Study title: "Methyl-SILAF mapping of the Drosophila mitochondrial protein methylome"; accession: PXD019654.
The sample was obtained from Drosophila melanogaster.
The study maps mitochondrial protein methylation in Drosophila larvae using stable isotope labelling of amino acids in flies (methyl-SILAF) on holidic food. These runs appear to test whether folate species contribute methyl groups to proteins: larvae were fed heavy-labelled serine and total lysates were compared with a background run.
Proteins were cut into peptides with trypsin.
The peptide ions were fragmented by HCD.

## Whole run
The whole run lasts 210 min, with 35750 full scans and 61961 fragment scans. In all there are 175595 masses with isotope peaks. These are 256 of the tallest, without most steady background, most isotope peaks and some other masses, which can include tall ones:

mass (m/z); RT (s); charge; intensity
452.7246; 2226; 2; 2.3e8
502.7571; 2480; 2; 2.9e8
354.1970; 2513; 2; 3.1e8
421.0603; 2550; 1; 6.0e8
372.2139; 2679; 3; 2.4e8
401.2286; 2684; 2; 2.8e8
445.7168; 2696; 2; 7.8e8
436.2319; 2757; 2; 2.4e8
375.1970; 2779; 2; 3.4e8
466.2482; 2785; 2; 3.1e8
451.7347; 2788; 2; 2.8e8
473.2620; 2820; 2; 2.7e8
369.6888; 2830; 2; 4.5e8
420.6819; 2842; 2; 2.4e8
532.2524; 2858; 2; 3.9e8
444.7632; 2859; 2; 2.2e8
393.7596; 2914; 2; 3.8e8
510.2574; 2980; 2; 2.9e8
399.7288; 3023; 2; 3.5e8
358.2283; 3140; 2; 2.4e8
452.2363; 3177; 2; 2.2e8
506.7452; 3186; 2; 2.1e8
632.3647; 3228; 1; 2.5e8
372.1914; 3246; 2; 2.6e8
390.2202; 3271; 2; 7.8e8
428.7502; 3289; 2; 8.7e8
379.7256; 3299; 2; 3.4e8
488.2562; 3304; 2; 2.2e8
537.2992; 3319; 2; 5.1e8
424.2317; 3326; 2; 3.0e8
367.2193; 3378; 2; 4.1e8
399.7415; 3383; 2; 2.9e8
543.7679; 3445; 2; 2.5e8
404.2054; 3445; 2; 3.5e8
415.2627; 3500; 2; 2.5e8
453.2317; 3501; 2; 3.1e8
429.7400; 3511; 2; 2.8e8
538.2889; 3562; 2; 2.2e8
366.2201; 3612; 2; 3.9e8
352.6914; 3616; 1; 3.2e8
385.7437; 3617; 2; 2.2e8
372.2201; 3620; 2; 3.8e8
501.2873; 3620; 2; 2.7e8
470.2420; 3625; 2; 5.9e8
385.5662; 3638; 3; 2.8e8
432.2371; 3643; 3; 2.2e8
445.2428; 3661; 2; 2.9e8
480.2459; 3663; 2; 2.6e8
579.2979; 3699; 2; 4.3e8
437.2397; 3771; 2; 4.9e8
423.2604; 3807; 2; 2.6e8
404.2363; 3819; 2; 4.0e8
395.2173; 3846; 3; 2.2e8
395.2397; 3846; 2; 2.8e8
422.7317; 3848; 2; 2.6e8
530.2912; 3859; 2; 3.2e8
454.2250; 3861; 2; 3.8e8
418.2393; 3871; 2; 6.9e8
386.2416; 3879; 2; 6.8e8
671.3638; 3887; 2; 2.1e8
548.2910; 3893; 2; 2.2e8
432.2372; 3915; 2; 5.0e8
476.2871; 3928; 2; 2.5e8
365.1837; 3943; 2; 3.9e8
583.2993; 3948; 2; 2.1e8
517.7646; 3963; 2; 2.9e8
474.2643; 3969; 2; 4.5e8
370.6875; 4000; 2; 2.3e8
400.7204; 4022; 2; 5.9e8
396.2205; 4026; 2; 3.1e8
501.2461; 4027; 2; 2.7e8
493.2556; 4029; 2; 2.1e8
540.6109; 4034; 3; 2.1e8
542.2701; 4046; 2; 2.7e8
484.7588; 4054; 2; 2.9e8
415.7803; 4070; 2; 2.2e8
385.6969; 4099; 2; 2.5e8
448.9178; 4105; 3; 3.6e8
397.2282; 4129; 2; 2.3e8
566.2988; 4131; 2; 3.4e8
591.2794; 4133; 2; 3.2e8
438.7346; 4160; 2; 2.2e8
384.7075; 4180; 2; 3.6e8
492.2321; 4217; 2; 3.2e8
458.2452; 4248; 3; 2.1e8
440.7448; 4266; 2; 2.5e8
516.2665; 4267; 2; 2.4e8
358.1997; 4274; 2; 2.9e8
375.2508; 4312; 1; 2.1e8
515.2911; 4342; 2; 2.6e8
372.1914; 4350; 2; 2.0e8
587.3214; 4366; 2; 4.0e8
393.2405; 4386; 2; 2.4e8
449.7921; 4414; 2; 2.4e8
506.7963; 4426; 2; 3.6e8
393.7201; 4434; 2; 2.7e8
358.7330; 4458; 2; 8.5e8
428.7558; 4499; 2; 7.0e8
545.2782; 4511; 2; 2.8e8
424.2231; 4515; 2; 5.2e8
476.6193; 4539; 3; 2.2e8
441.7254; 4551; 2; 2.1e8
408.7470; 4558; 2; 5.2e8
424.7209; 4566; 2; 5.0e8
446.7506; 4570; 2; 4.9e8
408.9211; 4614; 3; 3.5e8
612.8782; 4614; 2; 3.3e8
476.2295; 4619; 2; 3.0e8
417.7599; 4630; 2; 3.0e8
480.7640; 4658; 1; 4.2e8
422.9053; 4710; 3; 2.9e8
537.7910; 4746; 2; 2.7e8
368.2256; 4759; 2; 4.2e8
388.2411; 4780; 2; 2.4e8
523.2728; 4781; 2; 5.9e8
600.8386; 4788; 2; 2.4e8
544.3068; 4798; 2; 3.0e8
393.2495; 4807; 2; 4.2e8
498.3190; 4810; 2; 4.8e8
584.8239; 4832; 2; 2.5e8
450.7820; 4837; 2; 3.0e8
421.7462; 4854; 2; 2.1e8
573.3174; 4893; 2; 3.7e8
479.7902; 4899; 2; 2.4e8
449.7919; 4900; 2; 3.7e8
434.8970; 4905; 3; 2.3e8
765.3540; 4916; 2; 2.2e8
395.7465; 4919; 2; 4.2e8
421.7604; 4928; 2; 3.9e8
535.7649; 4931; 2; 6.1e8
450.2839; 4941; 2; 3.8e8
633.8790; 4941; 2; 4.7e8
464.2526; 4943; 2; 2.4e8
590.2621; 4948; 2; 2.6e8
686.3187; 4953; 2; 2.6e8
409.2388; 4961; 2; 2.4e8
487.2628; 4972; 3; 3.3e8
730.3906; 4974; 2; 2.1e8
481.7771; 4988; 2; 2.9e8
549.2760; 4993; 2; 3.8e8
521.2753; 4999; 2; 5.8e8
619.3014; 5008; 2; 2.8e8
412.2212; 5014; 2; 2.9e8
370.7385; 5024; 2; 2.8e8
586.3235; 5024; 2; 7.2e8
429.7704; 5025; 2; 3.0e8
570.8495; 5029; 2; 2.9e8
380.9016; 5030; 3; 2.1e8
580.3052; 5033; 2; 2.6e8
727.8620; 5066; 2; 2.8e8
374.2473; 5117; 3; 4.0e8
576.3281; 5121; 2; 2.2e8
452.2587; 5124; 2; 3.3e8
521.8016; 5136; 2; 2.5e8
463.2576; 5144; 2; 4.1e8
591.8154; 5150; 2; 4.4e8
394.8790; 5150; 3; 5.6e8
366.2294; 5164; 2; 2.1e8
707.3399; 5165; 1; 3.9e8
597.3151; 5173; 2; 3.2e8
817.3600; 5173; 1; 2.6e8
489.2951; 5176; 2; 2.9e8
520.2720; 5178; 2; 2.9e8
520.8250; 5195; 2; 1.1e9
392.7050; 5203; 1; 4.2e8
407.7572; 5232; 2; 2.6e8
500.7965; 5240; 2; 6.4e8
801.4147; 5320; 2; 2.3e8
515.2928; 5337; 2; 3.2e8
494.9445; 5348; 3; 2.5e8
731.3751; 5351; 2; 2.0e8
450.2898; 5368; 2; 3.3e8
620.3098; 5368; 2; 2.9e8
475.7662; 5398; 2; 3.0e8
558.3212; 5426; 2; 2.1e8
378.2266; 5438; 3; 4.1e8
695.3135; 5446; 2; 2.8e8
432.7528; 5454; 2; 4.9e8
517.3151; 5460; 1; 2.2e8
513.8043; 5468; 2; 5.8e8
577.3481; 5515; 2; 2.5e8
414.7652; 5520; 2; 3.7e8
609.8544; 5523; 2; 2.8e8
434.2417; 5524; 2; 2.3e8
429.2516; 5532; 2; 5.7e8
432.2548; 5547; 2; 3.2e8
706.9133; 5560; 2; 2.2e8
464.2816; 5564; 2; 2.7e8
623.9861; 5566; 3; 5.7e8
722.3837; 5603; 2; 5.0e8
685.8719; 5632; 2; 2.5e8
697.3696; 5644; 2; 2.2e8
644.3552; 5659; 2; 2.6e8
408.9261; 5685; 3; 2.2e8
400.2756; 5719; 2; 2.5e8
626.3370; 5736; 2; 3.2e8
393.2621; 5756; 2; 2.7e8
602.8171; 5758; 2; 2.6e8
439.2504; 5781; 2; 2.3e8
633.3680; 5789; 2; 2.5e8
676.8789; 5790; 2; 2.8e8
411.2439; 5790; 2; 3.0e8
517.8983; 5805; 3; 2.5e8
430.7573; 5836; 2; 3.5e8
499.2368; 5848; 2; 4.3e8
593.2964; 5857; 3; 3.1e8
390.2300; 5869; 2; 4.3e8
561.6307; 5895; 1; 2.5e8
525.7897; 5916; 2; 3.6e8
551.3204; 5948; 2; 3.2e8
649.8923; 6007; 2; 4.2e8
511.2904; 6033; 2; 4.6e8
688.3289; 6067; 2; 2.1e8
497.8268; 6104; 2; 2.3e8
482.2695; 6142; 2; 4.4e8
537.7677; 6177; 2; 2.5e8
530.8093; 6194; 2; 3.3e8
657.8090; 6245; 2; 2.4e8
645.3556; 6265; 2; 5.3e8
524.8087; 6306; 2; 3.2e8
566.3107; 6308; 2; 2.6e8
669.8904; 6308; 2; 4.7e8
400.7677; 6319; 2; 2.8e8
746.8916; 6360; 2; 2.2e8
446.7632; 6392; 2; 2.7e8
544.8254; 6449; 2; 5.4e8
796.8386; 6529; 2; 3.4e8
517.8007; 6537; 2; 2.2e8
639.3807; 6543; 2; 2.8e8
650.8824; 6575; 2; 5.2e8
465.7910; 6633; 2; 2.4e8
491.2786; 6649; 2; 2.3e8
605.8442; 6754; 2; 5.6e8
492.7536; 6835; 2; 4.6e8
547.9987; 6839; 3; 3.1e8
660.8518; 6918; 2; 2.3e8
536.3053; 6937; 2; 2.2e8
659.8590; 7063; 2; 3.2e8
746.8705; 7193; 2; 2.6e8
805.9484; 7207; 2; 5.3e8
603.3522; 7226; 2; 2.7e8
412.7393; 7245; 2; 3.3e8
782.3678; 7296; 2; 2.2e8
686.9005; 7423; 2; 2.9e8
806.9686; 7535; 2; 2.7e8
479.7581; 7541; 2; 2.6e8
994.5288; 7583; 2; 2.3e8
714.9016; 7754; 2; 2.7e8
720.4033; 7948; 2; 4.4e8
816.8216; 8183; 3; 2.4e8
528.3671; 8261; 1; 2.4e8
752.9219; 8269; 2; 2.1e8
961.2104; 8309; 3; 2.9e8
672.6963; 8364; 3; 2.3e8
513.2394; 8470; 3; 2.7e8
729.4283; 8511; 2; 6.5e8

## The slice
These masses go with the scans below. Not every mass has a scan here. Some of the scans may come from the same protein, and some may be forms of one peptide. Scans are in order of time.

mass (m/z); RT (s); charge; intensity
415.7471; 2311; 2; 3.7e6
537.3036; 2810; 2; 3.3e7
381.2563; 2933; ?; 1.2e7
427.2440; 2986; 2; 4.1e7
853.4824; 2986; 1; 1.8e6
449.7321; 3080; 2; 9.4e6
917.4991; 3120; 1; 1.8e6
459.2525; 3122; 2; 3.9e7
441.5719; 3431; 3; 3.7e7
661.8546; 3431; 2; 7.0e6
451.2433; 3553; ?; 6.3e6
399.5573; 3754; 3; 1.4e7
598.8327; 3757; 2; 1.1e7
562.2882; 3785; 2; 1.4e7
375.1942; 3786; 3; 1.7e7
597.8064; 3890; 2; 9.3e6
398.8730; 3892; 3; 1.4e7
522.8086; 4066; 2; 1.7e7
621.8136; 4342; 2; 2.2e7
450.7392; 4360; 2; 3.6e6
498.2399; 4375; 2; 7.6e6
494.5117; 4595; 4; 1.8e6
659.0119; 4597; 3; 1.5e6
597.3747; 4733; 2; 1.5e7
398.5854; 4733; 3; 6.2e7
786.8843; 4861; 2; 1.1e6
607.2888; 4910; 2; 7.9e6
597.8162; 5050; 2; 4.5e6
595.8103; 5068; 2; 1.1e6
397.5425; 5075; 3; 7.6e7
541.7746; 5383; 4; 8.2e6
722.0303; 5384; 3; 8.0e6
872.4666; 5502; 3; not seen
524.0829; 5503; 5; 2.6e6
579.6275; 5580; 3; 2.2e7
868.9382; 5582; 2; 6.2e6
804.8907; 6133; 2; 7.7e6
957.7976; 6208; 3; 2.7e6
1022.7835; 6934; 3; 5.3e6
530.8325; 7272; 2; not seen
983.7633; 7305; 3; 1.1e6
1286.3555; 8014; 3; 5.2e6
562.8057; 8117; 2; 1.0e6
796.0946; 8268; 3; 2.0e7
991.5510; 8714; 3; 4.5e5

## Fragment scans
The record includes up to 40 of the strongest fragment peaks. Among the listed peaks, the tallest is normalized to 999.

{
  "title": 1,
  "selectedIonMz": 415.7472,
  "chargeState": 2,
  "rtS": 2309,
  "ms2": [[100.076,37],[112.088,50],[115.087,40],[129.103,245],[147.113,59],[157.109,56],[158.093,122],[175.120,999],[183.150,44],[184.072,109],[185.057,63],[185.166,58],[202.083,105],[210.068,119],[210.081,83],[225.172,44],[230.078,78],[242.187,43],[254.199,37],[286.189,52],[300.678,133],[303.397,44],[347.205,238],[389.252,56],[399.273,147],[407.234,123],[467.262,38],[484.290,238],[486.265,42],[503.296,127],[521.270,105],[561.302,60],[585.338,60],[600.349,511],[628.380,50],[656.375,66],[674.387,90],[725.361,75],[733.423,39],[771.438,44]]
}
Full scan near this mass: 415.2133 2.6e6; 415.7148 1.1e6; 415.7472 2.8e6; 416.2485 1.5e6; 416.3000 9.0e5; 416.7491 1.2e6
ID: RIVDTAR
Match probability: 0.99
Protein: Sphingosine-1-phosphate lyase (Sply, Q9V7Y2)
Peak assignments:
112.088 imm R-NH3
157.109 y1-H2O
158.093 y1-NH3
175.120 y1
347.205 y3
407.234 precursor-NH3²⁺
467.262 b4-NH3
484.290 b4
561.302 y5
585.338 b5
628.380 a6
656.375 b6
674.387 y6

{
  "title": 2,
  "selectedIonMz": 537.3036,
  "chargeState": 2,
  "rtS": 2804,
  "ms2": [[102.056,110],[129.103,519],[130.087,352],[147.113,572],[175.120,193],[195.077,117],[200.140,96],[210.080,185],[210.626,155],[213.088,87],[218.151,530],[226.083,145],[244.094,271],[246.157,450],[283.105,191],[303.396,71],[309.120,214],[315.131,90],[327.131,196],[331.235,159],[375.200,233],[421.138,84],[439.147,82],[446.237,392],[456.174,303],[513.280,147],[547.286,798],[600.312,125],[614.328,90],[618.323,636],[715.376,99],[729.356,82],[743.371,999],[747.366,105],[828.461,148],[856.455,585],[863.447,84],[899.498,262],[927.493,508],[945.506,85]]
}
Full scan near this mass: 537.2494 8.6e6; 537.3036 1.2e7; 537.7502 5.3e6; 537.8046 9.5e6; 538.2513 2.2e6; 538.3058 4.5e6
ID: RQVETELAK
Match probability: 0.99
Protein: Sphingosine-1-phosphate lyase (Sply, Q9V7Y2)
Peak assignments:
102.056 imm E
129.103 y1-H2O
130.087 y1-NH3
147.113 y1
200.140 y2-H2O
218.151 y2
331.235 y3
513.280 b4
614.328 b5
715.376 a6
743.371 b6
828.461 a7
856.455 b7
899.498 a8
927.493 b8

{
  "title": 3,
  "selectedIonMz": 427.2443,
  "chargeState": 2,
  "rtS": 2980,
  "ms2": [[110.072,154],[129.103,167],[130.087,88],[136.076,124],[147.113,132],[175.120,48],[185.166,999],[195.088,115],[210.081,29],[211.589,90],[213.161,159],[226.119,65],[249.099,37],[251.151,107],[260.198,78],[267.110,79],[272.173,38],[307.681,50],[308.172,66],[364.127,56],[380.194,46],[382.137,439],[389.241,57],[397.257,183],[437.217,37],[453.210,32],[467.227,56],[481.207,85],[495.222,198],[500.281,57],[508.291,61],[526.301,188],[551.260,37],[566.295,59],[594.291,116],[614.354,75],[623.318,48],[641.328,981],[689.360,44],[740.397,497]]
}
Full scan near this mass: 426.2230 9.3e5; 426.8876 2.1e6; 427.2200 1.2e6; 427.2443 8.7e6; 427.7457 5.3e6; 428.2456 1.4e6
ID: LVDEHLK
Match probability: 0.99
Protein: Sphingosine-1-phosphate lyase (Sply, Q9V7Y2)
Peak assignments:
110.072 imm H
129.103 y1-H2O
130.087 y1-NH3
147.113 y1
185.166 a2
213.161 b2
249.099 internal-EH-H2O
251.151 internal-HL
260.198 y2
267.110 internal-EH
364.127 internal-DEH-H2O
380.194 internal-EHL
382.137 internal-DEH
397.257 y3
481.207 internal-VDEH
495.222 internal-DEHL
508.291 y4-H2O
526.301 y4
566.295 a5
594.291 b5
623.318 y5-H2O
641.328 y5
689.360 b6-H2O
740.397 y6

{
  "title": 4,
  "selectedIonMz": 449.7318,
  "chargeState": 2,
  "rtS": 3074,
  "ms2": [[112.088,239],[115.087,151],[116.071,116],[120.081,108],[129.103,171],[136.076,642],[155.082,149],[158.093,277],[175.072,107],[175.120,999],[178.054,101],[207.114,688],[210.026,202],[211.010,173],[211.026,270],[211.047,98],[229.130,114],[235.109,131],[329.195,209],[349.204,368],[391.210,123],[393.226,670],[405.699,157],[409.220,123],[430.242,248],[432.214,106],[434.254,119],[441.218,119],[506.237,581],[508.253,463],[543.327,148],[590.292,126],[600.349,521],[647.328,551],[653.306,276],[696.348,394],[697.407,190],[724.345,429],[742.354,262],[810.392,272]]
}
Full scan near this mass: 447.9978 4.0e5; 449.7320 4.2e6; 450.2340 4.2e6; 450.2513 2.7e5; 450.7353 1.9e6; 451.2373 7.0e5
ID: AYRDFAR
Match probability: 0.99
Protein: Sphingosine-1-phosphate lyase (Sply, Q9V7Y2)
Peak assignments:
112.088 imm R-NH3
120.081 imm F
136.076 imm Y
158.093 y1-NH3
175.120 y1
207.114 a2
229.130 y2-NH3
235.109 b2
391.210 b3
393.226 y3
405.699 y6-NH3²⁺
441.218 precursor-NH3²⁺
506.237 b4
508.253 y4
647.328 y5-NH3
653.306 b5
696.348 a6
724.345 b6
810.392 y6-NH3
Another precursor seems to contribute: DSPGLTPGR, charge 2, m/z 450.23; its peaks: y3 329.195, y4 430.242, y5 543.327, y6 600.349

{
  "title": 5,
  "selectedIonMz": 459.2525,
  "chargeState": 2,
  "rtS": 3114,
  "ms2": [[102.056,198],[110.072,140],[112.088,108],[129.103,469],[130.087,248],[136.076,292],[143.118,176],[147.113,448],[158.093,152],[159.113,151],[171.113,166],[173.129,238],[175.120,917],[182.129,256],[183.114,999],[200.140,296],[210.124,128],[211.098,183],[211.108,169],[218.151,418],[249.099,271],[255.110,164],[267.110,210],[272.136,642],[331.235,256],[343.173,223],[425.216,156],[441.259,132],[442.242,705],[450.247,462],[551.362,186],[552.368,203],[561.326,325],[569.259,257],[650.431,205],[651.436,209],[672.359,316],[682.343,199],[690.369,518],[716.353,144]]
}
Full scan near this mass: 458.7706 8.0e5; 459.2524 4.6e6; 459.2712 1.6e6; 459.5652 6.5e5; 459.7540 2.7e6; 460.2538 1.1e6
Relative to scan 2, the neutral mass is about 156.10 Da lighter. Recurring here: scan 2's y1, y2 and y3.
ID: QVETELAK
Match probability: 0.99
Protein: Sphingosine-1-phosphate lyase (Sply, Q9V7Y2)
Peak assignments:
102.056 imm E
129.103 y1-H2O
130.087 y1-NH3
147.113 y1
200.140 a2
210.124 b2-H2O
211.108 b2-NH3
218.151 y2
331.235 y3
450.247 precursor-H2O²⁺
561.326 y5
569.259 b5-H2O
672.359 y6-H2O
682.343 b6-H2O
690.369 y6

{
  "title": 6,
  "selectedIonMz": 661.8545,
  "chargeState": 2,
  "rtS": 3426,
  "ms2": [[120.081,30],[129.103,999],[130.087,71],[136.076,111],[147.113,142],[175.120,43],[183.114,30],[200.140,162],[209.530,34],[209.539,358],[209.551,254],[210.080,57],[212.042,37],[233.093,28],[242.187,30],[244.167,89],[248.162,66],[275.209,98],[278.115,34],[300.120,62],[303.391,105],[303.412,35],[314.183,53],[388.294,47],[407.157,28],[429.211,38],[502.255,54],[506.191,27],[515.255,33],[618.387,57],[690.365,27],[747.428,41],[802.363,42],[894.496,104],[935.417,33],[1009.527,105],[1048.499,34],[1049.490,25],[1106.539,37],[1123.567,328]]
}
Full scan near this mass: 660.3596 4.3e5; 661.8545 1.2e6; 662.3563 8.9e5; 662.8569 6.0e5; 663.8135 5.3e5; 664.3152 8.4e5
ID: AKNDFETEIKK
Match probability: 0.99
Protein: Sphingosine-1-phosphate lyase (Sply, Q9V7Y2)
Peak assignments:
120.081 imm F
129.103 y1-H2O
130.087 y1-NH3
147.113 y1
183.114 b2-NH3
200.140 b2
275.209 y2
314.183 b3
388.294 y3
429.211 b4
506.191 internal-NDFE
618.387 y5
747.428 y6
894.496 y7
935.417 b8
1009.527 y8
1048.499 b9
1106.539 y9-NH3
1123.567 y9

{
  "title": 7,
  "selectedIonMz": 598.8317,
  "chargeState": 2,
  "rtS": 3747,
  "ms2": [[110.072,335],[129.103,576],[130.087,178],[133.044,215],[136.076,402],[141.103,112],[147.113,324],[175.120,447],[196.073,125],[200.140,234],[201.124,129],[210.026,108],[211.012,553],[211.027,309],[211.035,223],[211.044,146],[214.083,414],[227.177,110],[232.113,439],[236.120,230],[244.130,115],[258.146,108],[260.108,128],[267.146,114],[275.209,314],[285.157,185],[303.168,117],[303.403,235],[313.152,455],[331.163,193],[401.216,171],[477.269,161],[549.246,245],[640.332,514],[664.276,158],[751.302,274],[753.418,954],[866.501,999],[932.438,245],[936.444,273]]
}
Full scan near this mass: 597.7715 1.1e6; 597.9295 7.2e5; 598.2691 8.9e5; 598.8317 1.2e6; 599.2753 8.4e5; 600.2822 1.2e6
ID: GSSVILYSDKK
Match probability: 0.99
Protein: Sphingosine-1-phosphate lyase (Sply, Q9V7Y2)
Peak assignments:
129.103 y1-H2O
130.087 y1-NH3
136.076 imm Y
147.113 y1
214.083 b3-H2O
227.177 internal-IL
244.130 internal-DK
275.209 y2
303.168 a4
313.152 b4-H2O
331.163 b4
477.269 y4
640.332 y5
753.418 y6
866.501 y7

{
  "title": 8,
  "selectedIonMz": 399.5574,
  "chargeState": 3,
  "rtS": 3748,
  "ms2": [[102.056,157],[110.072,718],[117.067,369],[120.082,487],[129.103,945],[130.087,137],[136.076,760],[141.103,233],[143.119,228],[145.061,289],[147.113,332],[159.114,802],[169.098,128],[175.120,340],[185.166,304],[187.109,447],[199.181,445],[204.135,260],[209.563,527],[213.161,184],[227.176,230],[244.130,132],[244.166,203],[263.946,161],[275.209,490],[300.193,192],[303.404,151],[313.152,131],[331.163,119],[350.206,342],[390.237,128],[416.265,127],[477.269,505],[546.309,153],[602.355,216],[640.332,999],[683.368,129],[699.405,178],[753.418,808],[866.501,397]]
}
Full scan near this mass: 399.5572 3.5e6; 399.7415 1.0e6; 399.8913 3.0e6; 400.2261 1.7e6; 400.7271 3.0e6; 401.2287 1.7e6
The same neutral mass as scan 7, at another charge and at about the same time. Recurring here: scan 7's b4, y1, y2, y4, y5, y6 and y7.
ID: GSSVILYSDKK
Match probability: 0.99
Protein: Sphingosine-1-phosphate lyase (Sply, Q9V7Y2)
Peak assignments:
117.067 a2
129.103 y1-H2O
130.087 y1-NH3
136.076 imm Y
145.061 b2
147.113 y1
185.166 internal-VI-CO
187.109 y3-NH3²⁺
199.181 internal-IL-CO
213.161 internal-VI
227.176 internal-IL
244.130 internal-DK
275.209 y2
300.193 internal-SVI
313.152 b4-H2O
331.163 b4
390.237 y3
477.269 y4
640.332 y5
753.418 y6
866.501 y7

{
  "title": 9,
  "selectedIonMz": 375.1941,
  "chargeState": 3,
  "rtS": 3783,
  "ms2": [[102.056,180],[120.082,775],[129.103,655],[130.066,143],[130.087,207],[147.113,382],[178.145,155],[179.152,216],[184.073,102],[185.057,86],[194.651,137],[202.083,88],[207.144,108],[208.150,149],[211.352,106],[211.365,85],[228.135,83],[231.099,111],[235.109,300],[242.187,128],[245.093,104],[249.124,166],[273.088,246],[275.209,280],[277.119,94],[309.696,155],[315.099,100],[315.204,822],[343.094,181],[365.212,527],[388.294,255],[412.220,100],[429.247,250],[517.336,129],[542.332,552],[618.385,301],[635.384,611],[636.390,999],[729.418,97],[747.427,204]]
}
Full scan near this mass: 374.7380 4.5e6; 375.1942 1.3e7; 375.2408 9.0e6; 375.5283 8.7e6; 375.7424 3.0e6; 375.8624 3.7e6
Compared with scan 6, the neutral mass is about 199.13 Da lighter. The peaks in common include scan 6's y1, y2, y3, y5 and y6.
ID: NDFETEIKK
Match probability: 0.99
Protein: Sphingosine-1-phosphate lyase (Sply, Q9V7Y2)
Peak assignments:
102.056 imm E
120.082 imm F
129.103 y1-H2O
130.087 y1-NH3
147.113 y1
194.651 y3²⁺
202.083 a2
275.209 y2
309.696 y5²⁺
365.212 y6-H2O²⁺
388.294 y3
517.336 y4
618.385 y5
729.418 y6-H2O
747.427 y6

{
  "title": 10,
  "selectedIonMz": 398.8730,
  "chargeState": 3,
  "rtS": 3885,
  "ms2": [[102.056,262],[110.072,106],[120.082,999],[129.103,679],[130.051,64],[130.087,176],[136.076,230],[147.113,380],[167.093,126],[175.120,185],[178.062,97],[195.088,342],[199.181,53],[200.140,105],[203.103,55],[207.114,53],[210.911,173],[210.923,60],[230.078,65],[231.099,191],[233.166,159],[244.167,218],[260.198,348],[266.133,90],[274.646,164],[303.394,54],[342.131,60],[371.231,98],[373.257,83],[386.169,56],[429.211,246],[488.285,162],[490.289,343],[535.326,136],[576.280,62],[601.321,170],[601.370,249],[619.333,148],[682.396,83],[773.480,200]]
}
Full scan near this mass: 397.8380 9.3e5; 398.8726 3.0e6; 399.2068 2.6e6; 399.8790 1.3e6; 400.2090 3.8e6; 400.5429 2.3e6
Against scan 6, the neutral mass is about 128.10 Da lighter. The peaks in common include that scan's b2, b4 and y1. Moved by the same mass: that scan's y3 to 260.198 (y2 here), y5 to 490.289 (y4 here), y6 to 619.333 (y5 here).
ID: AKNDFETEIK
Match probability: 0.99
Protein: Sphingosine-1-phosphate lyase (Sply, Q9V7Y2)
Peak assignments:
102.056 imm E
120.082 imm F
129.103 y1-H2O
130.087 y1-NH3
147.113 y1
200.140 b2
203.103 internal-ET-CO
230.078 internal-ND
231.099 internal-ET
260.198 y2
371.231 y3-H2O
429.211 b4
490.289 y4
576.280 b5
601.321 y5-H2O
619.333 y5

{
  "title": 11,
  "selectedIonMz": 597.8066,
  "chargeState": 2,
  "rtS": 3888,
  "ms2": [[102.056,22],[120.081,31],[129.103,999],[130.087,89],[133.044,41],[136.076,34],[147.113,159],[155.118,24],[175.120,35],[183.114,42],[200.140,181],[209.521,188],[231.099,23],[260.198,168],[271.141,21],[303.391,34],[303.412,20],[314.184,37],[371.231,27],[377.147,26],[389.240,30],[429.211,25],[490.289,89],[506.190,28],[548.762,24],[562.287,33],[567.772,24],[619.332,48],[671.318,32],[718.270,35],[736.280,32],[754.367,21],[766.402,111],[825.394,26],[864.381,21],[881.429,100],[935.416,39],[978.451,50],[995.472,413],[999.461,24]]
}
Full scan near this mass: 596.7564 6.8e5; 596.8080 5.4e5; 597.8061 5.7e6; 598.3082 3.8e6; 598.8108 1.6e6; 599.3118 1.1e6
The same neutral mass as scan 10, at another charge and at about the same time. The peaks in common include that scan's b2, b4, y1, y2, y4 and y5.
ID: AKNDFETEIK
Match probability: 0.99
Protein: Sphingosine-1-phosphate lyase (Sply, Q9V7Y2)
Peak assignments:
102.056 imm E
120.081 imm F
129.103 y1-H2O
130.087 y1-NH3
147.113 y1
183.114 b2-NH3
200.140 b2
231.099 internal-ET
260.198 y2
314.184 b3
371.231 y3-H2O
377.147 internal-NDF
389.240 y3
429.211 b4
490.289 y4
506.190 internal-NDFE
562.287 y9²⁺
619.332 y5
766.402 y6
881.429 y7
935.416 b8
978.451 y8-NH3
995.472 y8

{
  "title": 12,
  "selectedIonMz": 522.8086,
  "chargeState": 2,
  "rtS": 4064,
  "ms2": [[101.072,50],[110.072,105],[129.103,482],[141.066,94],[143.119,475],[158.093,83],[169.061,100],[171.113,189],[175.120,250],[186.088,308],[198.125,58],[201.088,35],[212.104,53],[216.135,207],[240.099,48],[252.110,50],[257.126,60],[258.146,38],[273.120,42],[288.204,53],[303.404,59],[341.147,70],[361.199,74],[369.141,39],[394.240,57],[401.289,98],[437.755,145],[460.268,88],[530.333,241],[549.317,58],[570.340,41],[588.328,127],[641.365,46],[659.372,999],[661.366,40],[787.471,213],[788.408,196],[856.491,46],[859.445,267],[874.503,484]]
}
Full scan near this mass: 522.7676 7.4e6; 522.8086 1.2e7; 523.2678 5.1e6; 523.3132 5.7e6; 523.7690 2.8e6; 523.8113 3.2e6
ID: GLSKEEILR
Match probability: 0.99
Protein: Sphingosine-1-phosphate lyase (Sply, Q9V7Y2)
Peak assignments:
143.119 a2
158.093 y1-NH3
171.113 b2
175.120 y1
198.125 internal-SK-H2O
216.135 internal-SK
258.146 b3
288.204 y2
394.240 y6²⁺
401.289 y3
437.755 y7²⁺
530.333 y4
641.365 y5-H2O
659.372 y5
787.471 y6
856.491 y7-H2O
874.503 y7

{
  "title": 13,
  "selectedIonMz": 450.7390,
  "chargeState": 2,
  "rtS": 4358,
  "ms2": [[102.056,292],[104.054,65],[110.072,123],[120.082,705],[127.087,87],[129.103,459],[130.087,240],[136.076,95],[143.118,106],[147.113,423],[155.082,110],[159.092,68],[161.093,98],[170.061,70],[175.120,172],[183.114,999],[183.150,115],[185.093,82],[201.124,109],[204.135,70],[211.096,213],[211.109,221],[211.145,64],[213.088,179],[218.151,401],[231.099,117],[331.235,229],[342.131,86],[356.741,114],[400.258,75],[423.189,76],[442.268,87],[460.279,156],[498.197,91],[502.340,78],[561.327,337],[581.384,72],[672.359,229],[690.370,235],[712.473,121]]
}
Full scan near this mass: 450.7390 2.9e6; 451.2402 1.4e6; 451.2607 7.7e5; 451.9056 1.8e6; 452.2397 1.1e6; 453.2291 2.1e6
Relative to scan 5, the neutral mass is about 17.03 Da lighter. The peaks in common include scan 5's y1, y2, y3, y5 and y6.
ID: (-17.03)-QVETELAK
Match probability: 0.99
Protein: Sphingosine-1-phosphate lyase (Sply, Q9V7Y2)
Peak assignments:
102.056 imm E
129.103 y1-H2O
130.087 y1-NH3
147.113 y1
183.114 a2
201.124 y2-NH3
211.109 b2
213.088 internal-ET-H2O
218.151 y2
231.099 internal-ET
331.235 y3
423.189 b4-H2O
442.268 y4-H2O
460.279 y4
561.327 y5
672.359 y6-H2O
690.370 y6

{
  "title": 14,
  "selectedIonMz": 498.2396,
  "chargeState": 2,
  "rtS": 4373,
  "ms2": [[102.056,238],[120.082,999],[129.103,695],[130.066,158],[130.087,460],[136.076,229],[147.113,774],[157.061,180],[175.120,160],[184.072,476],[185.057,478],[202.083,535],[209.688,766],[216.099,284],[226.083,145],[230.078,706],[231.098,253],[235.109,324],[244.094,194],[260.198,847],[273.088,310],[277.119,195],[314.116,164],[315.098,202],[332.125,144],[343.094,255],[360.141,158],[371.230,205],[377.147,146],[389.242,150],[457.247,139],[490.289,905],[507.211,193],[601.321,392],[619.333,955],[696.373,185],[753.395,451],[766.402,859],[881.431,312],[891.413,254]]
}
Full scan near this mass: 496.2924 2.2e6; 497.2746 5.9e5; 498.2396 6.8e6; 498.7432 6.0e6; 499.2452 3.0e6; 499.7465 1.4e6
Relative to scan 9, the neutral mass is about 128.10 Da lighter. Recurring here: scan 9's y1. Shifted by that mass: scan 9's y3 to 260.198 (y2 here), y4 to 389.242 (y3 here), y5 to 490.289 (y4 here), y6 to 619.333 (y5 here).
ID: NDFETEIK
Match probability: 0.99
Protein: Sphingosine-1-phosphate lyase (Sply, Q9V7Y2)
Peak assignments:
102.056 imm E
120.082 imm F
129.103 y1-H2O
130.087 y1-NH3
147.113 y1
202.083 a2
230.078 b2
231.098 internal-ET
260.198 y2
277.119 internal-FE
360.141 internal-ETE
371.230 y3-H2O
377.147 b3
389.242 y3
490.289 y4
507.211 internal-FETE
601.321 y5-H2O
619.333 y5
766.402 y6
881.431 y7

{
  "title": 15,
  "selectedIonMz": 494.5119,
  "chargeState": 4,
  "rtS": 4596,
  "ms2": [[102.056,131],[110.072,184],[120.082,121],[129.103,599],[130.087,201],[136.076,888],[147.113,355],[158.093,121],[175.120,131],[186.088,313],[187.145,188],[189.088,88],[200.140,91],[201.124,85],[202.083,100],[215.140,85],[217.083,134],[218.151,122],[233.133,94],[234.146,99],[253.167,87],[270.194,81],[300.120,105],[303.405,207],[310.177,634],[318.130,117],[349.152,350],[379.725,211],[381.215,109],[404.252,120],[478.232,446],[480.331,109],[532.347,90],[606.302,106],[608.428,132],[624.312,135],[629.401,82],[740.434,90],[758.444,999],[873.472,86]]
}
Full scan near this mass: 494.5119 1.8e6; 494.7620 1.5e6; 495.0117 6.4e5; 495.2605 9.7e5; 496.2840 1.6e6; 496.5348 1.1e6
ID: SNAHLTYSETLPEKGLSK
Match probability: 0.90
Protein: Sphingosine-1-phosphate lyase (Sply, Q9V7Y2)
Peak assignments:
102.056 imm E
110.072 imm H
129.103 y1-H2O
130.087 y1-NH3
136.076 imm Y
147.113 y1
158.093 internal-NA-CO
186.088 internal-NA
187.145 internal-LT-CO
189.088 internal-SE-CO
201.124 internal-LS
202.083 b2
215.140 internal-LT
217.083 internal-SE
234.146 y2
300.120 internal-SET-H2O
318.130 internal-SET
379.725 y7²⁺
404.252 y4
532.347 y5
606.302 b6-H2O
624.312 b6
740.434 y7-H2O
758.444 y7

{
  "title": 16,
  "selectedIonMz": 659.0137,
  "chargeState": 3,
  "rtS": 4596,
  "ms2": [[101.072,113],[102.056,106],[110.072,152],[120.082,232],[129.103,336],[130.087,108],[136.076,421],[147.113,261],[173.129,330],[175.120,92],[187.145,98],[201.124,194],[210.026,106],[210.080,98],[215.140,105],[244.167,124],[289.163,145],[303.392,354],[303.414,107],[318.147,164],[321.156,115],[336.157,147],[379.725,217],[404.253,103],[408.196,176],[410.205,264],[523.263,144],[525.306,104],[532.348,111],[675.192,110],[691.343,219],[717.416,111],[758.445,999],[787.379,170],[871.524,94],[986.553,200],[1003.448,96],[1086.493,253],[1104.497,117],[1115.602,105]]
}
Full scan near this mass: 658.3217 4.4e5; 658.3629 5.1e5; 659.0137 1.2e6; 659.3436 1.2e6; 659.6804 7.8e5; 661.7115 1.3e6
Same neutral mass as scan 15, in a different charge state and at about the same time. The peaks in common include scan 15's y1, y4, y5, y7 and y7²⁺.
ID: SNAHLTYSETLPEKGLSK
Match probability: 0.90
Protein: Sphingosine-1-phosphate lyase (Sply, Q9V7Y2)
Peak assignments:
102.056 imm E
110.072 imm H
129.103 y1-H2O
130.087 y1-NH3
136.076 imm Y
147.113 y1
173.129 internal-LS-CO
187.145 internal-LT-CO
201.124 internal-LS
215.140 internal-LT
379.725 y7²⁺
404.253 y4
523.263 b5
525.306 internal-PEKGL
532.348 y5
758.445 y7
787.379 b7
871.524 y8
1003.448 b9
1086.493 b10-H2O
1104.497 b10

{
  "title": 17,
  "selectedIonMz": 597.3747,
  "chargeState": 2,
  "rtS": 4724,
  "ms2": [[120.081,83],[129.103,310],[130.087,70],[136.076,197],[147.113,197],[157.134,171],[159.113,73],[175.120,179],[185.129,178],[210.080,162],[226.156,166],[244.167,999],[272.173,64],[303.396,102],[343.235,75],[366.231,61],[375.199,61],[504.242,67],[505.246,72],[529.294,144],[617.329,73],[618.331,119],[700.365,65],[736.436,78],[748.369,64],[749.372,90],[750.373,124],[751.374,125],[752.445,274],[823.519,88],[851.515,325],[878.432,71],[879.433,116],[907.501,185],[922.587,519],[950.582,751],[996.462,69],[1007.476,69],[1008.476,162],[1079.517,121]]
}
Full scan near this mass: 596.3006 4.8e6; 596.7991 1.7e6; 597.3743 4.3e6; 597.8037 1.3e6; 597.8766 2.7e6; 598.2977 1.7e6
ID: GITRPNIVVPK
Match probability: 0.99
Protein: Sphingosine-1-phosphate lyase (Sply, Q9V7Y2)
Peak assignments:
129.103 y1-H2O
130.087 y1-NH3
147.113 y1
226.156 y2-H2O
244.167 y2
343.235 y3
752.445 b7
823.519 a8
851.515 b8
922.587 y8
950.582 b9

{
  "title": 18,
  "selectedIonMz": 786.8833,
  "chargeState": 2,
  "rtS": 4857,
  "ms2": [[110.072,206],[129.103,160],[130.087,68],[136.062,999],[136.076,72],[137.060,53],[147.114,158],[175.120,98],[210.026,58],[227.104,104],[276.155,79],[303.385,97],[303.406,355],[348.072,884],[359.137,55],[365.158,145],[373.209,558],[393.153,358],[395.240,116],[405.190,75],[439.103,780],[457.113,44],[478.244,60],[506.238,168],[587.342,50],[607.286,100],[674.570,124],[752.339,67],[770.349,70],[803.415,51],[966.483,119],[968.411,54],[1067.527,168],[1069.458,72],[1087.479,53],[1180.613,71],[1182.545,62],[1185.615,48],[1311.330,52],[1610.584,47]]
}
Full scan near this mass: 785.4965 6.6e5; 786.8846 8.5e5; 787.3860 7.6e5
ID: SN(-17.03)AHLTYSETLPEK
Match probability: 0.70
Other possibilities: other [0.30]
Protein: Sphingosine-1-phosphate lyase (Sply, Q9V7Y2), if the peptide is right
Peak assignments:
110.072 imm H
129.103 y1-H2O
130.087 y1-NH3
136.076 imm Y
147.114 y1
276.155 y2
365.158 a4
373.209 y3
393.153 b4
478.244 a5
506.238 b5
587.342 y5
607.286 b6
752.339 b7-H2O
770.349 b7
803.415 y7
966.483 y8
968.411 b9-H2O
1067.527 y9
1069.458 b10-H2O
1087.479 b10
1180.613 y10
1182.545 b11-H2O

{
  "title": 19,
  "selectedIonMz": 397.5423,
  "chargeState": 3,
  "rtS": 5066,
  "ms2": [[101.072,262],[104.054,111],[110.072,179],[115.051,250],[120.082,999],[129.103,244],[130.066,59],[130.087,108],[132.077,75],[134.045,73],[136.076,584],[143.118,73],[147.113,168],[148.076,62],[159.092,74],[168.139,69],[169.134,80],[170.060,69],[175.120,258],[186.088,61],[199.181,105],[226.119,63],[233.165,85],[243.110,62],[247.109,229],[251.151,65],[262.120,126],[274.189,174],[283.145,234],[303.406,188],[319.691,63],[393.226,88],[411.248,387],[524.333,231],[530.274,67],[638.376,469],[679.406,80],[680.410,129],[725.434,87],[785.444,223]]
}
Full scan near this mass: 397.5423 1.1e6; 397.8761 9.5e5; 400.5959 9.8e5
ID: GGQYFNIHVR
Match probability: 0.99
Protein: Sphingosine-1-phosphate lyase (Sply, Q9V7Y2)
Peak assignments:
101.072 imm Q
110.072 imm H
115.051 b2
120.082 imm F
136.076 imm Y
175.120 y1
186.088 internal-GQ
243.110 b3
251.151 internal-IH
262.120 internal-FN
274.189 y2
319.691 y5²⁺
393.226 y6²⁺
411.248 y3
524.333 y4
530.274 y8-NH3²⁺
638.376 y5
785.444 y6

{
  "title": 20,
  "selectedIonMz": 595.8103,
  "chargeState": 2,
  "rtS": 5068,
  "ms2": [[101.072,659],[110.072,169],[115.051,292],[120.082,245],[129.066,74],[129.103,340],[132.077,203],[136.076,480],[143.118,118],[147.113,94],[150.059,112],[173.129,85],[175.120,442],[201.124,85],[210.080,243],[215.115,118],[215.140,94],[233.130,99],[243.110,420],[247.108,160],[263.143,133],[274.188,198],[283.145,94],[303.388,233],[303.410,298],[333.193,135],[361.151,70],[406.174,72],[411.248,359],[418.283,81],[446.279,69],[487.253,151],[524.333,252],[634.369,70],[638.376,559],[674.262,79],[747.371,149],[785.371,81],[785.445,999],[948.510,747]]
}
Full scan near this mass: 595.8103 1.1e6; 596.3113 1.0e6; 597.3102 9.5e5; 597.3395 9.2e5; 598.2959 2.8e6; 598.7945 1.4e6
The same neutral mass as scan 19, at another charge and at about the same time. Recurring here: scan 19's b2, b3, y1, y2, y3, y4, y5 and y6.
ID: GGQYFNIHVR
Match probability: 0.99
Protein: Sphingosine-1-phosphate lyase (Sply, Q9V7Y2)
Peak assignments:
101.072 imm Q
110.072 imm H
115.051 b2
120.082 imm F
136.076 imm Y
175.120 y1
215.115 a3
243.110 b3
274.188 y2
406.174 b4
411.248 y3
524.333 y4
638.376 y5
785.445 y6
948.510 y7

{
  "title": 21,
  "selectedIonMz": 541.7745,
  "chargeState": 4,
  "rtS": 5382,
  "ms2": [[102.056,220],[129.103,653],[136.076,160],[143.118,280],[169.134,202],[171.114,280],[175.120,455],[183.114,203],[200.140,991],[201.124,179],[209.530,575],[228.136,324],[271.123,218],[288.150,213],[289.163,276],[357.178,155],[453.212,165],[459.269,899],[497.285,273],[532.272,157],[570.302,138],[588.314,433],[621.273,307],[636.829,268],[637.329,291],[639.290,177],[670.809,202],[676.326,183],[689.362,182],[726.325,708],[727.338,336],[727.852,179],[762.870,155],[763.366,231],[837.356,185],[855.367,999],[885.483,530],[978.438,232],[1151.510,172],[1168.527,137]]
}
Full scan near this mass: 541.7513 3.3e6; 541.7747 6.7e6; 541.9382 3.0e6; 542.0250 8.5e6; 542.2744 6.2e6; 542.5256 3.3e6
ID: MRPFSGSDC(+57.02)LKPVTEGINR
Match probability: 0.99
Protein: Sphingosine-1-phosphate lyase (Sply, Q9V7Y2)
Peak assignments:
102.056 imm E
175.120 y1
271.123 b2-NH3
288.150 b2
289.163 y2
459.269 y4
532.272 b4
570.302 y5-H2O
588.314 y5
676.326 b6
689.362 y6
763.366 b7
885.483 y8
1151.510 b10

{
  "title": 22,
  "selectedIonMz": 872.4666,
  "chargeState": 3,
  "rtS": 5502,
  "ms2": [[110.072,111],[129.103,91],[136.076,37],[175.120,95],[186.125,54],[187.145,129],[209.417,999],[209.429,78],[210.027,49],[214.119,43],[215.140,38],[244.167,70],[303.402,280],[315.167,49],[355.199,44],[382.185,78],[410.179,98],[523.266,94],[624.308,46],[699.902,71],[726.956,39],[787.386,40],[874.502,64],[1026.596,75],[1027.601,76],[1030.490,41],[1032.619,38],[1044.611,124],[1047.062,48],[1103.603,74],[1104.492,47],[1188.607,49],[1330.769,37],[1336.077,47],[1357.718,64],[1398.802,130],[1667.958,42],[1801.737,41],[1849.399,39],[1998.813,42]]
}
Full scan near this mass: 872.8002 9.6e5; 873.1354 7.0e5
Compared with scan 16, the neutral mass is about 640.36 Da heavier. Recurring here: that scan's b5, b7 and b10. Moved by the same mass, divided by the ion's charge: scan 16's y4 to 1044.611 (y9 here), y7 to 1398.802 (y12 here), y7²⁺ to 699.902 (y12²⁺ here).
ID: SNAHLTYSETLPEKGLSKEEILR
Match probability: 0.90
Protein: Sphingosine-1-phosphate lyase (Sply, Q9V7Y2)
Peak assignments:
110.072 imm H
136.076 imm Y
175.120 y1
315.167 internal-EKG
355.199 internal-PEK
382.185 a4
410.179 b4
523.266 b5
624.308 b6
699.902 y12²⁺
787.386 b7
874.502 y7
1026.596 y9-H2O
1027.601 y9-H2O isotope
1044.611 y9
1047.062 y18²⁺
1103.603 y19²⁺
1104.492 b10
1398.802 y12

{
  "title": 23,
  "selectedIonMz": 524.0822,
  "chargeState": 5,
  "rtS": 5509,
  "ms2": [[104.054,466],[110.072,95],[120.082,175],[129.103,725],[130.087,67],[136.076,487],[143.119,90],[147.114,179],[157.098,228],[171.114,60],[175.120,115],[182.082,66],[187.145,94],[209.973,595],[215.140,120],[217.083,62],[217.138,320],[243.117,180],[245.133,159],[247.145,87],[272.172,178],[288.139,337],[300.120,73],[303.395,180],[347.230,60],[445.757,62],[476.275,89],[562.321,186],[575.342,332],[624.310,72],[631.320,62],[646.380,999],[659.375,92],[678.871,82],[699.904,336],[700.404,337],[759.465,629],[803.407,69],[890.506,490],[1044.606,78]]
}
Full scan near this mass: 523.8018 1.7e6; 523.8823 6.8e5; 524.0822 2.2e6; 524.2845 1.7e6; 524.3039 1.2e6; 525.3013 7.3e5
ID: SNAHLTYSETLPEKGLSKEEILR at M+1
Match probability: 0.60
Other possibilities: other [0.40]
Protein: Sphingosine-1-phosphate lyase (Sply, Q9V7Y2), if the peptide is right
Peak assignments:
110.072 imm H
136.076 imm Y
175.120 y1
624.310 b6
659.375 y5
699.904 y12²⁺
700.404 y12²⁺ isotope
1044.606 y9

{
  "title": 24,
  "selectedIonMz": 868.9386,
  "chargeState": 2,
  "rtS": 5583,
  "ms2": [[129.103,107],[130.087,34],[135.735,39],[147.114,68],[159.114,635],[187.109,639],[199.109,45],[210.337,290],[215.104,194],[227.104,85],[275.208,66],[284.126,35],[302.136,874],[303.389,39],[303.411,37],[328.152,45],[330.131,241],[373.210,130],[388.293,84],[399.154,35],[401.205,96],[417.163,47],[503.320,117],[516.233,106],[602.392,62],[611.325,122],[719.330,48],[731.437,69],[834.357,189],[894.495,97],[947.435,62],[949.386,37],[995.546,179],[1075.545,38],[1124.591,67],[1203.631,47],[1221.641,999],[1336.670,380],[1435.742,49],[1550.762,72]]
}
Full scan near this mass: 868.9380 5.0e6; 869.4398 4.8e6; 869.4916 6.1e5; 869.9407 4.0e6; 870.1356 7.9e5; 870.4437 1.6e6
ID: SVDVDPETYEVDIKK
Match probability: 0.99
Protein: Sphingosine-1-phosphate lyase (Sply, Q9V7Y2)
Peak assignments:
129.103 y1-H2O
130.087 y1-NH3
147.114 y1
159.114 a2
187.109 b2
199.109 internal-PE-CO
215.104 internal-VD
227.104 internal-PE
275.208 y2
284.126 b3-H2O
302.136 b3
328.152 internal-PET
330.131 internal-DVD
373.210 a4
388.293 y3
401.205 b4
503.320 y4
516.233 b5
602.392 y5
611.325 y10²⁺
719.330 internal-PETYEV
731.437 y6
894.495 y7
995.546 y8
1124.591 y9
1203.631 y10-H2O
1221.641 y10
1336.670 y11
1435.742 y12
1550.762 y13

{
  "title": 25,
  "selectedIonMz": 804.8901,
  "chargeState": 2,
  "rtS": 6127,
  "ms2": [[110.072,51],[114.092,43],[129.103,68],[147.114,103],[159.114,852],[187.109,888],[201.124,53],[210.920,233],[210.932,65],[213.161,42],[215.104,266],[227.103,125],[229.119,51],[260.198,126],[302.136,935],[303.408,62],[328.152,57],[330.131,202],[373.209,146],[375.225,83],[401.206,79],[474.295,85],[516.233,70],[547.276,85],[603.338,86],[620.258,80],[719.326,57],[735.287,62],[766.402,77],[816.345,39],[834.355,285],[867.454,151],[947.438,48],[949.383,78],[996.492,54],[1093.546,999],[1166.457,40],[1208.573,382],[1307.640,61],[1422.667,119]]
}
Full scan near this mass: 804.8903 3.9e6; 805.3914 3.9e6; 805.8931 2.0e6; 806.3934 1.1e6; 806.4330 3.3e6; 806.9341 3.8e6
Against scan 24, the neutral mass is about 128.10 Da lighter. The peaks in common include that scan's b2, b3, b4, b5 and y1. Moved by the same mass: scan 24's y3 to 260.198 (y2 here), y4 to 375.225 (y3 here), y5 to 474.295 (y4 here), y6 to 603.338 (y5 here), y7 to 766.402 (y6 here).
ID: SVDVDPETYEVDIK
Match probability: 0.99
Protein: Sphingosine-1-phosphate lyase (Sply, Q9V7Y2)
Peak assignments:
129.103 y1-H2O
147.114 y1
159.114 a2
187.109 b2
201.124 internal-EV-CO
215.104 internal-VD
227.103 internal-PE
229.119 internal-EV
260.198 y2
302.136 b3
328.152 internal-PET
330.131 internal-DVD
373.209 a4
375.225 y3
401.206 b4
474.295 y4
516.233 b5
547.276 y9²⁺
603.338 y5
620.258 internal-PETYE
719.326 internal-PETYEV
766.402 y6
867.454 y7
996.492 y8
1093.546 y9
1208.573 y10
1307.640 y11
1422.667 y12

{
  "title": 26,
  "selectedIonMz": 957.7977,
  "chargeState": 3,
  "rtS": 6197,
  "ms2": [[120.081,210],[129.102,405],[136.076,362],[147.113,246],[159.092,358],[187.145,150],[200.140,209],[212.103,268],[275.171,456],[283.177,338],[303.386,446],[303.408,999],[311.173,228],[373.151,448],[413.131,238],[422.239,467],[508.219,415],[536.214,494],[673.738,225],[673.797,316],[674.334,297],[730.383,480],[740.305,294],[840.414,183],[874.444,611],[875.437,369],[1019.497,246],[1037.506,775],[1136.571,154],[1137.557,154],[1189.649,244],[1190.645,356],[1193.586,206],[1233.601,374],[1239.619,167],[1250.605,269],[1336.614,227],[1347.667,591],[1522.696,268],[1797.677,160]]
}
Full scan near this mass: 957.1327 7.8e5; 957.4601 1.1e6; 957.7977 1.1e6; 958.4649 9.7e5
ID: YKDHQFTVTTDWPGGVYGSPTVNGSR at M+2
Match probability: 0.90
Protein: Sphingosine-1-phosphate lyase (Sply, Q9V7Y2)
Peak assignments:
120.081 imm F
136.076 imm Y
159.092 imm W
212.103 internal-PGG
311.173 internal-PGGV
674.334 y14²⁺
730.383 y7
874.444 y9
1019.497 b8
1037.506 y10
1136.571 y11
1193.586 y12
1233.601 y13-NH3
1250.605 y13
1336.614 b11
1347.667 y14
1522.696 b12

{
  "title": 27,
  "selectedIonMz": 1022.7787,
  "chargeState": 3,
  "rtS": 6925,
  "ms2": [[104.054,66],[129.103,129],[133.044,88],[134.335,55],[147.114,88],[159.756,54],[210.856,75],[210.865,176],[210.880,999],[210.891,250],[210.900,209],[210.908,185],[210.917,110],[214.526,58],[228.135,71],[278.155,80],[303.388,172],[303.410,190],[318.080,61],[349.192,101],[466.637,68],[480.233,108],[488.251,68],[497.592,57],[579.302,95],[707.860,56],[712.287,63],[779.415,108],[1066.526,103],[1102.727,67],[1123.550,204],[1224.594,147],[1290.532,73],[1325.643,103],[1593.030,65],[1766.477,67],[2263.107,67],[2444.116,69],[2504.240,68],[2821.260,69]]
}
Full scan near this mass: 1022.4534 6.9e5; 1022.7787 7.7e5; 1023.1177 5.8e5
ID: MAC(+57.02)NLFHGNSASC(+57.02)GTMTTGGTESIVMAMK at M+2
Match probability: 0.75
Other possibilities: MAC(+57.02)NLFHGN(+0.98)SASC(+57.02)GTMTTGGTESIVMAMK at M+1 [0.10]; MAC(+57.02)N(+0.98)LFHGNSASC(+57.02)GTMTTGGTESIVMAMK at M+1 [0.05]
Deamidation and a 13C precursor both add about 1 Da.
Protein: Sphingosine-1-phosphate lyase (Sply, Q9V7Y2)
Peak assignments, assuming the first:
104.054 imm M
129.103 y1-H2O
133.044 imm C(cam)
147.114 y1
278.155 y2
349.192 y3
480.233 y4
579.302 y5
779.415 y7
1066.526 y10
1123.550 y11
1224.594 y12
1290.532 b12
1325.643 y13

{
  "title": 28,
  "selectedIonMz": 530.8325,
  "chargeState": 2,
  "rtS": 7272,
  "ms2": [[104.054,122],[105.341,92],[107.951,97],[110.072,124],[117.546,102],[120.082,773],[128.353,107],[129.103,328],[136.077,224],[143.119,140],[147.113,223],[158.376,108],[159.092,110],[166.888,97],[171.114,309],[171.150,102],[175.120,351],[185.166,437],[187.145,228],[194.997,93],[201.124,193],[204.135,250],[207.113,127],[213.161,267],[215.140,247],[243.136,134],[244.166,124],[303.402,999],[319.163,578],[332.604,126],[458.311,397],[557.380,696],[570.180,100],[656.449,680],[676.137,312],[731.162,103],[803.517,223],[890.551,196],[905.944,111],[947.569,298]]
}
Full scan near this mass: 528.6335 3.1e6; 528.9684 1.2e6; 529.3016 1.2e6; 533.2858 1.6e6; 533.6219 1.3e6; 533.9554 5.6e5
ID: LGSFVVALVR
Match probability: 0.99
Protein: Sphingosine-1-phosphate lyase (Sply, Q9V7Y2)
Peak assignments:
120.082 imm F
143.119 a2
171.114 b2
175.120 y1
458.311 y4
557.380 y5
656.449 y6
803.517 y7
890.551 y8
947.569 y9

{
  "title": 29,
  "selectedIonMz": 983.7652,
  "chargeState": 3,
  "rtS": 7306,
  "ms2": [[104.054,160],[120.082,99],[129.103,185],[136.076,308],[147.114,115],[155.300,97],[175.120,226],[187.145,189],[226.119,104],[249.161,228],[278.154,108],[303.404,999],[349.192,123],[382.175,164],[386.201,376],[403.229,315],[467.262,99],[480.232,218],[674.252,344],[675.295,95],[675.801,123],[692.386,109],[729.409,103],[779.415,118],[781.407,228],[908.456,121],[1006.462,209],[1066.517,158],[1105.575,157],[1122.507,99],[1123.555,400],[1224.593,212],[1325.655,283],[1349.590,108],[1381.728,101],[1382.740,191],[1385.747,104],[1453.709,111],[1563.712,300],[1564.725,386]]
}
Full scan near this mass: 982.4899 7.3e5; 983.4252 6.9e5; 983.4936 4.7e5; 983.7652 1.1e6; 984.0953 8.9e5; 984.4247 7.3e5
ID: AC(+57.02)NLFHGNSASC(+57.02)GTM(+15.99)TTGGTESIVMAMK
Match probability: 0.90
Protein: Sphingosine-1-phosphate lyase (Sply, Q9V7Y2)
Peak assignments:
104.054 imm M
120.082 imm F
129.103 y1-H2O
147.114 y1
278.154 y2
349.192 y3
480.232 y4
692.386 y6
779.415 y7
908.456 y8
1066.517 y10
1123.555 y11
1224.593 y12
1325.655 y13

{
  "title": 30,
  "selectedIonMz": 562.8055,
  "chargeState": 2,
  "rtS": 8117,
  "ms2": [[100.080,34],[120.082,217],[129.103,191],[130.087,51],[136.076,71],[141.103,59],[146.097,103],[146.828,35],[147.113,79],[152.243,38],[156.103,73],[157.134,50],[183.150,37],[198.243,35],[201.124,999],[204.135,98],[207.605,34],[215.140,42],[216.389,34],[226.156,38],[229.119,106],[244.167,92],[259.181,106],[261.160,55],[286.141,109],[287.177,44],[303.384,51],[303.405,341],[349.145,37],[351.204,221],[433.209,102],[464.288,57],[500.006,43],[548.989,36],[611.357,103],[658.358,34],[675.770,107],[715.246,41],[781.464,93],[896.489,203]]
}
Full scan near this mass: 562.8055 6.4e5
ID: DIDGIFIFGK
Match probability: 0.99
Protein: Sphingosine-1-phosphate lyase (Sply, Q9V7Y2)
Peak assignments:
120.082 imm F
129.103 y1-H2O
130.087 y1-NH3
147.113 y1
201.124 a2
204.135 y2
229.119 b2
261.160 internal-IF
286.141 internal-IDG
351.204 y3
433.209 internal-DGIF
464.288 y4
611.357 y5
781.464 y7
896.489 y8

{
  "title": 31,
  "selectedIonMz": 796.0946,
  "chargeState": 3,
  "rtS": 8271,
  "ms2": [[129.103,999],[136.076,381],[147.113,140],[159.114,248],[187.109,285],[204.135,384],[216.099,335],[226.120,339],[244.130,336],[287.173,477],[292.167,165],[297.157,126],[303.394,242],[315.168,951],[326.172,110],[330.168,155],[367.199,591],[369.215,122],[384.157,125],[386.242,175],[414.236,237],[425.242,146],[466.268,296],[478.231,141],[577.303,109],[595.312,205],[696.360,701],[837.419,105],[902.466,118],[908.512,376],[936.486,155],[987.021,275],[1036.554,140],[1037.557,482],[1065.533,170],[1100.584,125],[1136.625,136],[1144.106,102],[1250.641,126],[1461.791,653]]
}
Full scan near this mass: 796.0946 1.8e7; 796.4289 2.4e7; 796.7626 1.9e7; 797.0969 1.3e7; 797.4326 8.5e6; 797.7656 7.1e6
ID: VSGAVYGYKPDLVELVTEVYGK
Match probability: 0.99
Protein: Sphingosine-1-phosphate lyase (Sply, Q9V7Y2)
Peak assignments:
129.103 y1-H2O
136.076 imm Y
147.113 y1
159.114 a2
187.109 b2
204.135 y2
216.099 internal-SGA
226.120 b3-H2O
244.130 b3
287.173 a4
292.167 internal-YK
297.157 b4-H2O
315.168 b4
326.172 internal-PDL
330.168 internal-VTE
367.199 y3
384.157 internal-YGY
386.242 a5
414.236 b5
425.242 internal-PDLV
466.268 y4
577.303 b6
595.312 y5
696.360 y6
908.512 y8
987.021 y17²⁺
1036.554 y18²⁺
1037.557 y9
1100.584 y20²⁺
1136.625 y10
1144.106 y21²⁺
1250.641 b12
1461.791 y13

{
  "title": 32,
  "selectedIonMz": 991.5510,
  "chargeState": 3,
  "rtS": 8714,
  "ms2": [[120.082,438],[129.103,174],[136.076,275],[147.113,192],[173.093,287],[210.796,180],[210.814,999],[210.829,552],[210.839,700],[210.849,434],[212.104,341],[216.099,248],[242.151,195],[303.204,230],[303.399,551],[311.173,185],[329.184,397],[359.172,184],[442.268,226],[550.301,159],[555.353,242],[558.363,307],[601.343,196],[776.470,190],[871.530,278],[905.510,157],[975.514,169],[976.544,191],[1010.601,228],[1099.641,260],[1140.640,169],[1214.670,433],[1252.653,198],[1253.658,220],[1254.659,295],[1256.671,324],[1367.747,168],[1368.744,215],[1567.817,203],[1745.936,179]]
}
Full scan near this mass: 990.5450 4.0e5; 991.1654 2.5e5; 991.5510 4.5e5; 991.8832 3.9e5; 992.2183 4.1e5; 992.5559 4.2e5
ID: NTILLVGSAPNFPYGTIDDIEAIAALGVK
Match probability: 0.90
Protein: Sphingosine-1-phosphate lyase (Sply, Q9V7Y2)
Peak assignments:
120.082 imm F
129.103 y1-H2O
136.076 imm Y
147.113 y1
216.099 b2
242.151 internal-ALG
303.204 y3
311.173 b3-H2O
329.184 b3
359.172 internal-PNF
442.268 b4
555.353 b5
558.363 y6
871.530 y9
1099.641 y11
1214.670 y12
1745.936 y17

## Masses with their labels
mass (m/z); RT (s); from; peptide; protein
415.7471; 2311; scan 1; RIVDTAR; Sply
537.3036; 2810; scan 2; RQVETELAK; Sply
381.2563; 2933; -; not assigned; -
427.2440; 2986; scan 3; LVDEHLK; Sply
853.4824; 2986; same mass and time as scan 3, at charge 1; LVDEHLK; Sply
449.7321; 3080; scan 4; AYRDFAR; Sply
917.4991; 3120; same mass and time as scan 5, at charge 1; QVETELAK; Sply
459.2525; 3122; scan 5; QVETELAK; Sply
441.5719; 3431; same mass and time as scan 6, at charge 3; AKNDFETEIKK; Sply
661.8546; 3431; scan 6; AKNDFETEIKK; Sply
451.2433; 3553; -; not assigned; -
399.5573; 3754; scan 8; GSSVILYSDKK; Sply
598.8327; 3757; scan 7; GSSVILYSDKK; Sply
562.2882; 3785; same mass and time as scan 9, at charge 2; NDFETEIKK; Sply
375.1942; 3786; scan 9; NDFETEIKK; Sply
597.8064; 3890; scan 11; AKNDFETEIK; Sply
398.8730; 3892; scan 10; AKNDFETEIK; Sply
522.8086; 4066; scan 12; GLSKEEILR; Sply
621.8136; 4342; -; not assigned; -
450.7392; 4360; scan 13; (-17.03)-QVETELAK; Sply
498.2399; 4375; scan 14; NDFETEIK; Sply
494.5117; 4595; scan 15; SNAHLTYSETLPEKGLSK; Sply
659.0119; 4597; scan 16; SNAHLTYSETLPEKGLSK; Sply
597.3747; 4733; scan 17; GITRPNIVVPK; Sply
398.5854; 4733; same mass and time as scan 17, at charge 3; GITRPNIVVPK; Sply
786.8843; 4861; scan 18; SN(-17.03)AHLTYSETLPEK (uncertain); Sply, if the peptide is right
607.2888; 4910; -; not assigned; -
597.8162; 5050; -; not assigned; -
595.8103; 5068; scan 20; GGQYFNIHVR; Sply
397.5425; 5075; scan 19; GGQYFNIHVR; Sply
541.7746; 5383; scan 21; MRPFSGSDC(+57.02)LKPVTEGINR; Sply
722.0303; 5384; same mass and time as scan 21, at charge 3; MRPFSGSDC(+57.02)LKPVTEGINR; Sply
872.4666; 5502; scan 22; SNAHLTYSETLPEKGLSKEEILR; Sply
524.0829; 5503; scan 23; SNAHLTYSETLPEKGLSKEEILR at M+1 (uncertain); Sply, if the peptide is right
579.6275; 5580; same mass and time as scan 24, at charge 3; SVDVDPETYEVDIKK; Sply
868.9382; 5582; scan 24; SVDVDPETYEVDIKK; Sply
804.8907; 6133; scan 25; SVDVDPETYEVDIK; Sply
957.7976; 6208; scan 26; YKDHQFTVTTDWPGGVYGSPTVNGSR at M+2; Sply
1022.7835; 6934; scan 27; MAC(+57.02)NLFHGNSASC(+57.02)GTMTTGGTESIVMAMK at M+2 (uncertain); Sply
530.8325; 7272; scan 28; LGSFVVALVR; Sply
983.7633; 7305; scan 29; AC(+57.02)NLFHGNSASC(+57.02)GTM(+15.99)TTGGTESIVMAMK; Sply
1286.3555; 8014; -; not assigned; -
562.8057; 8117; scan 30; DIDGIFIFGK; Sply
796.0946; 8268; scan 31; VSGAVYGYKPDLVELVTEVYGK; Sply
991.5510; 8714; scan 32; NTILLVGSAPNFPYGTIDDIEAIAALGVK; Sply

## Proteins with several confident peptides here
- Scans 1, 2, 3, 4, 5, 6, 7, 8, 9, 10, 11, 12, 13, 14, 15, 16, 17, 19, 20, 21, 22, 24, 25, 26, 27, 28, 29, 30, 31 and 32: 25 peptides of Sphingosine-1-phosphate lyase (Sply, Q9V7Y2). These scans cover residues 1-19, 73-122, 133-154, 179-214, 218-228, 237-261, 269-297, 308-317, 349-385, 411-417 and 425-434 of its 545 residues. Scans 18 and 23 may belong here too.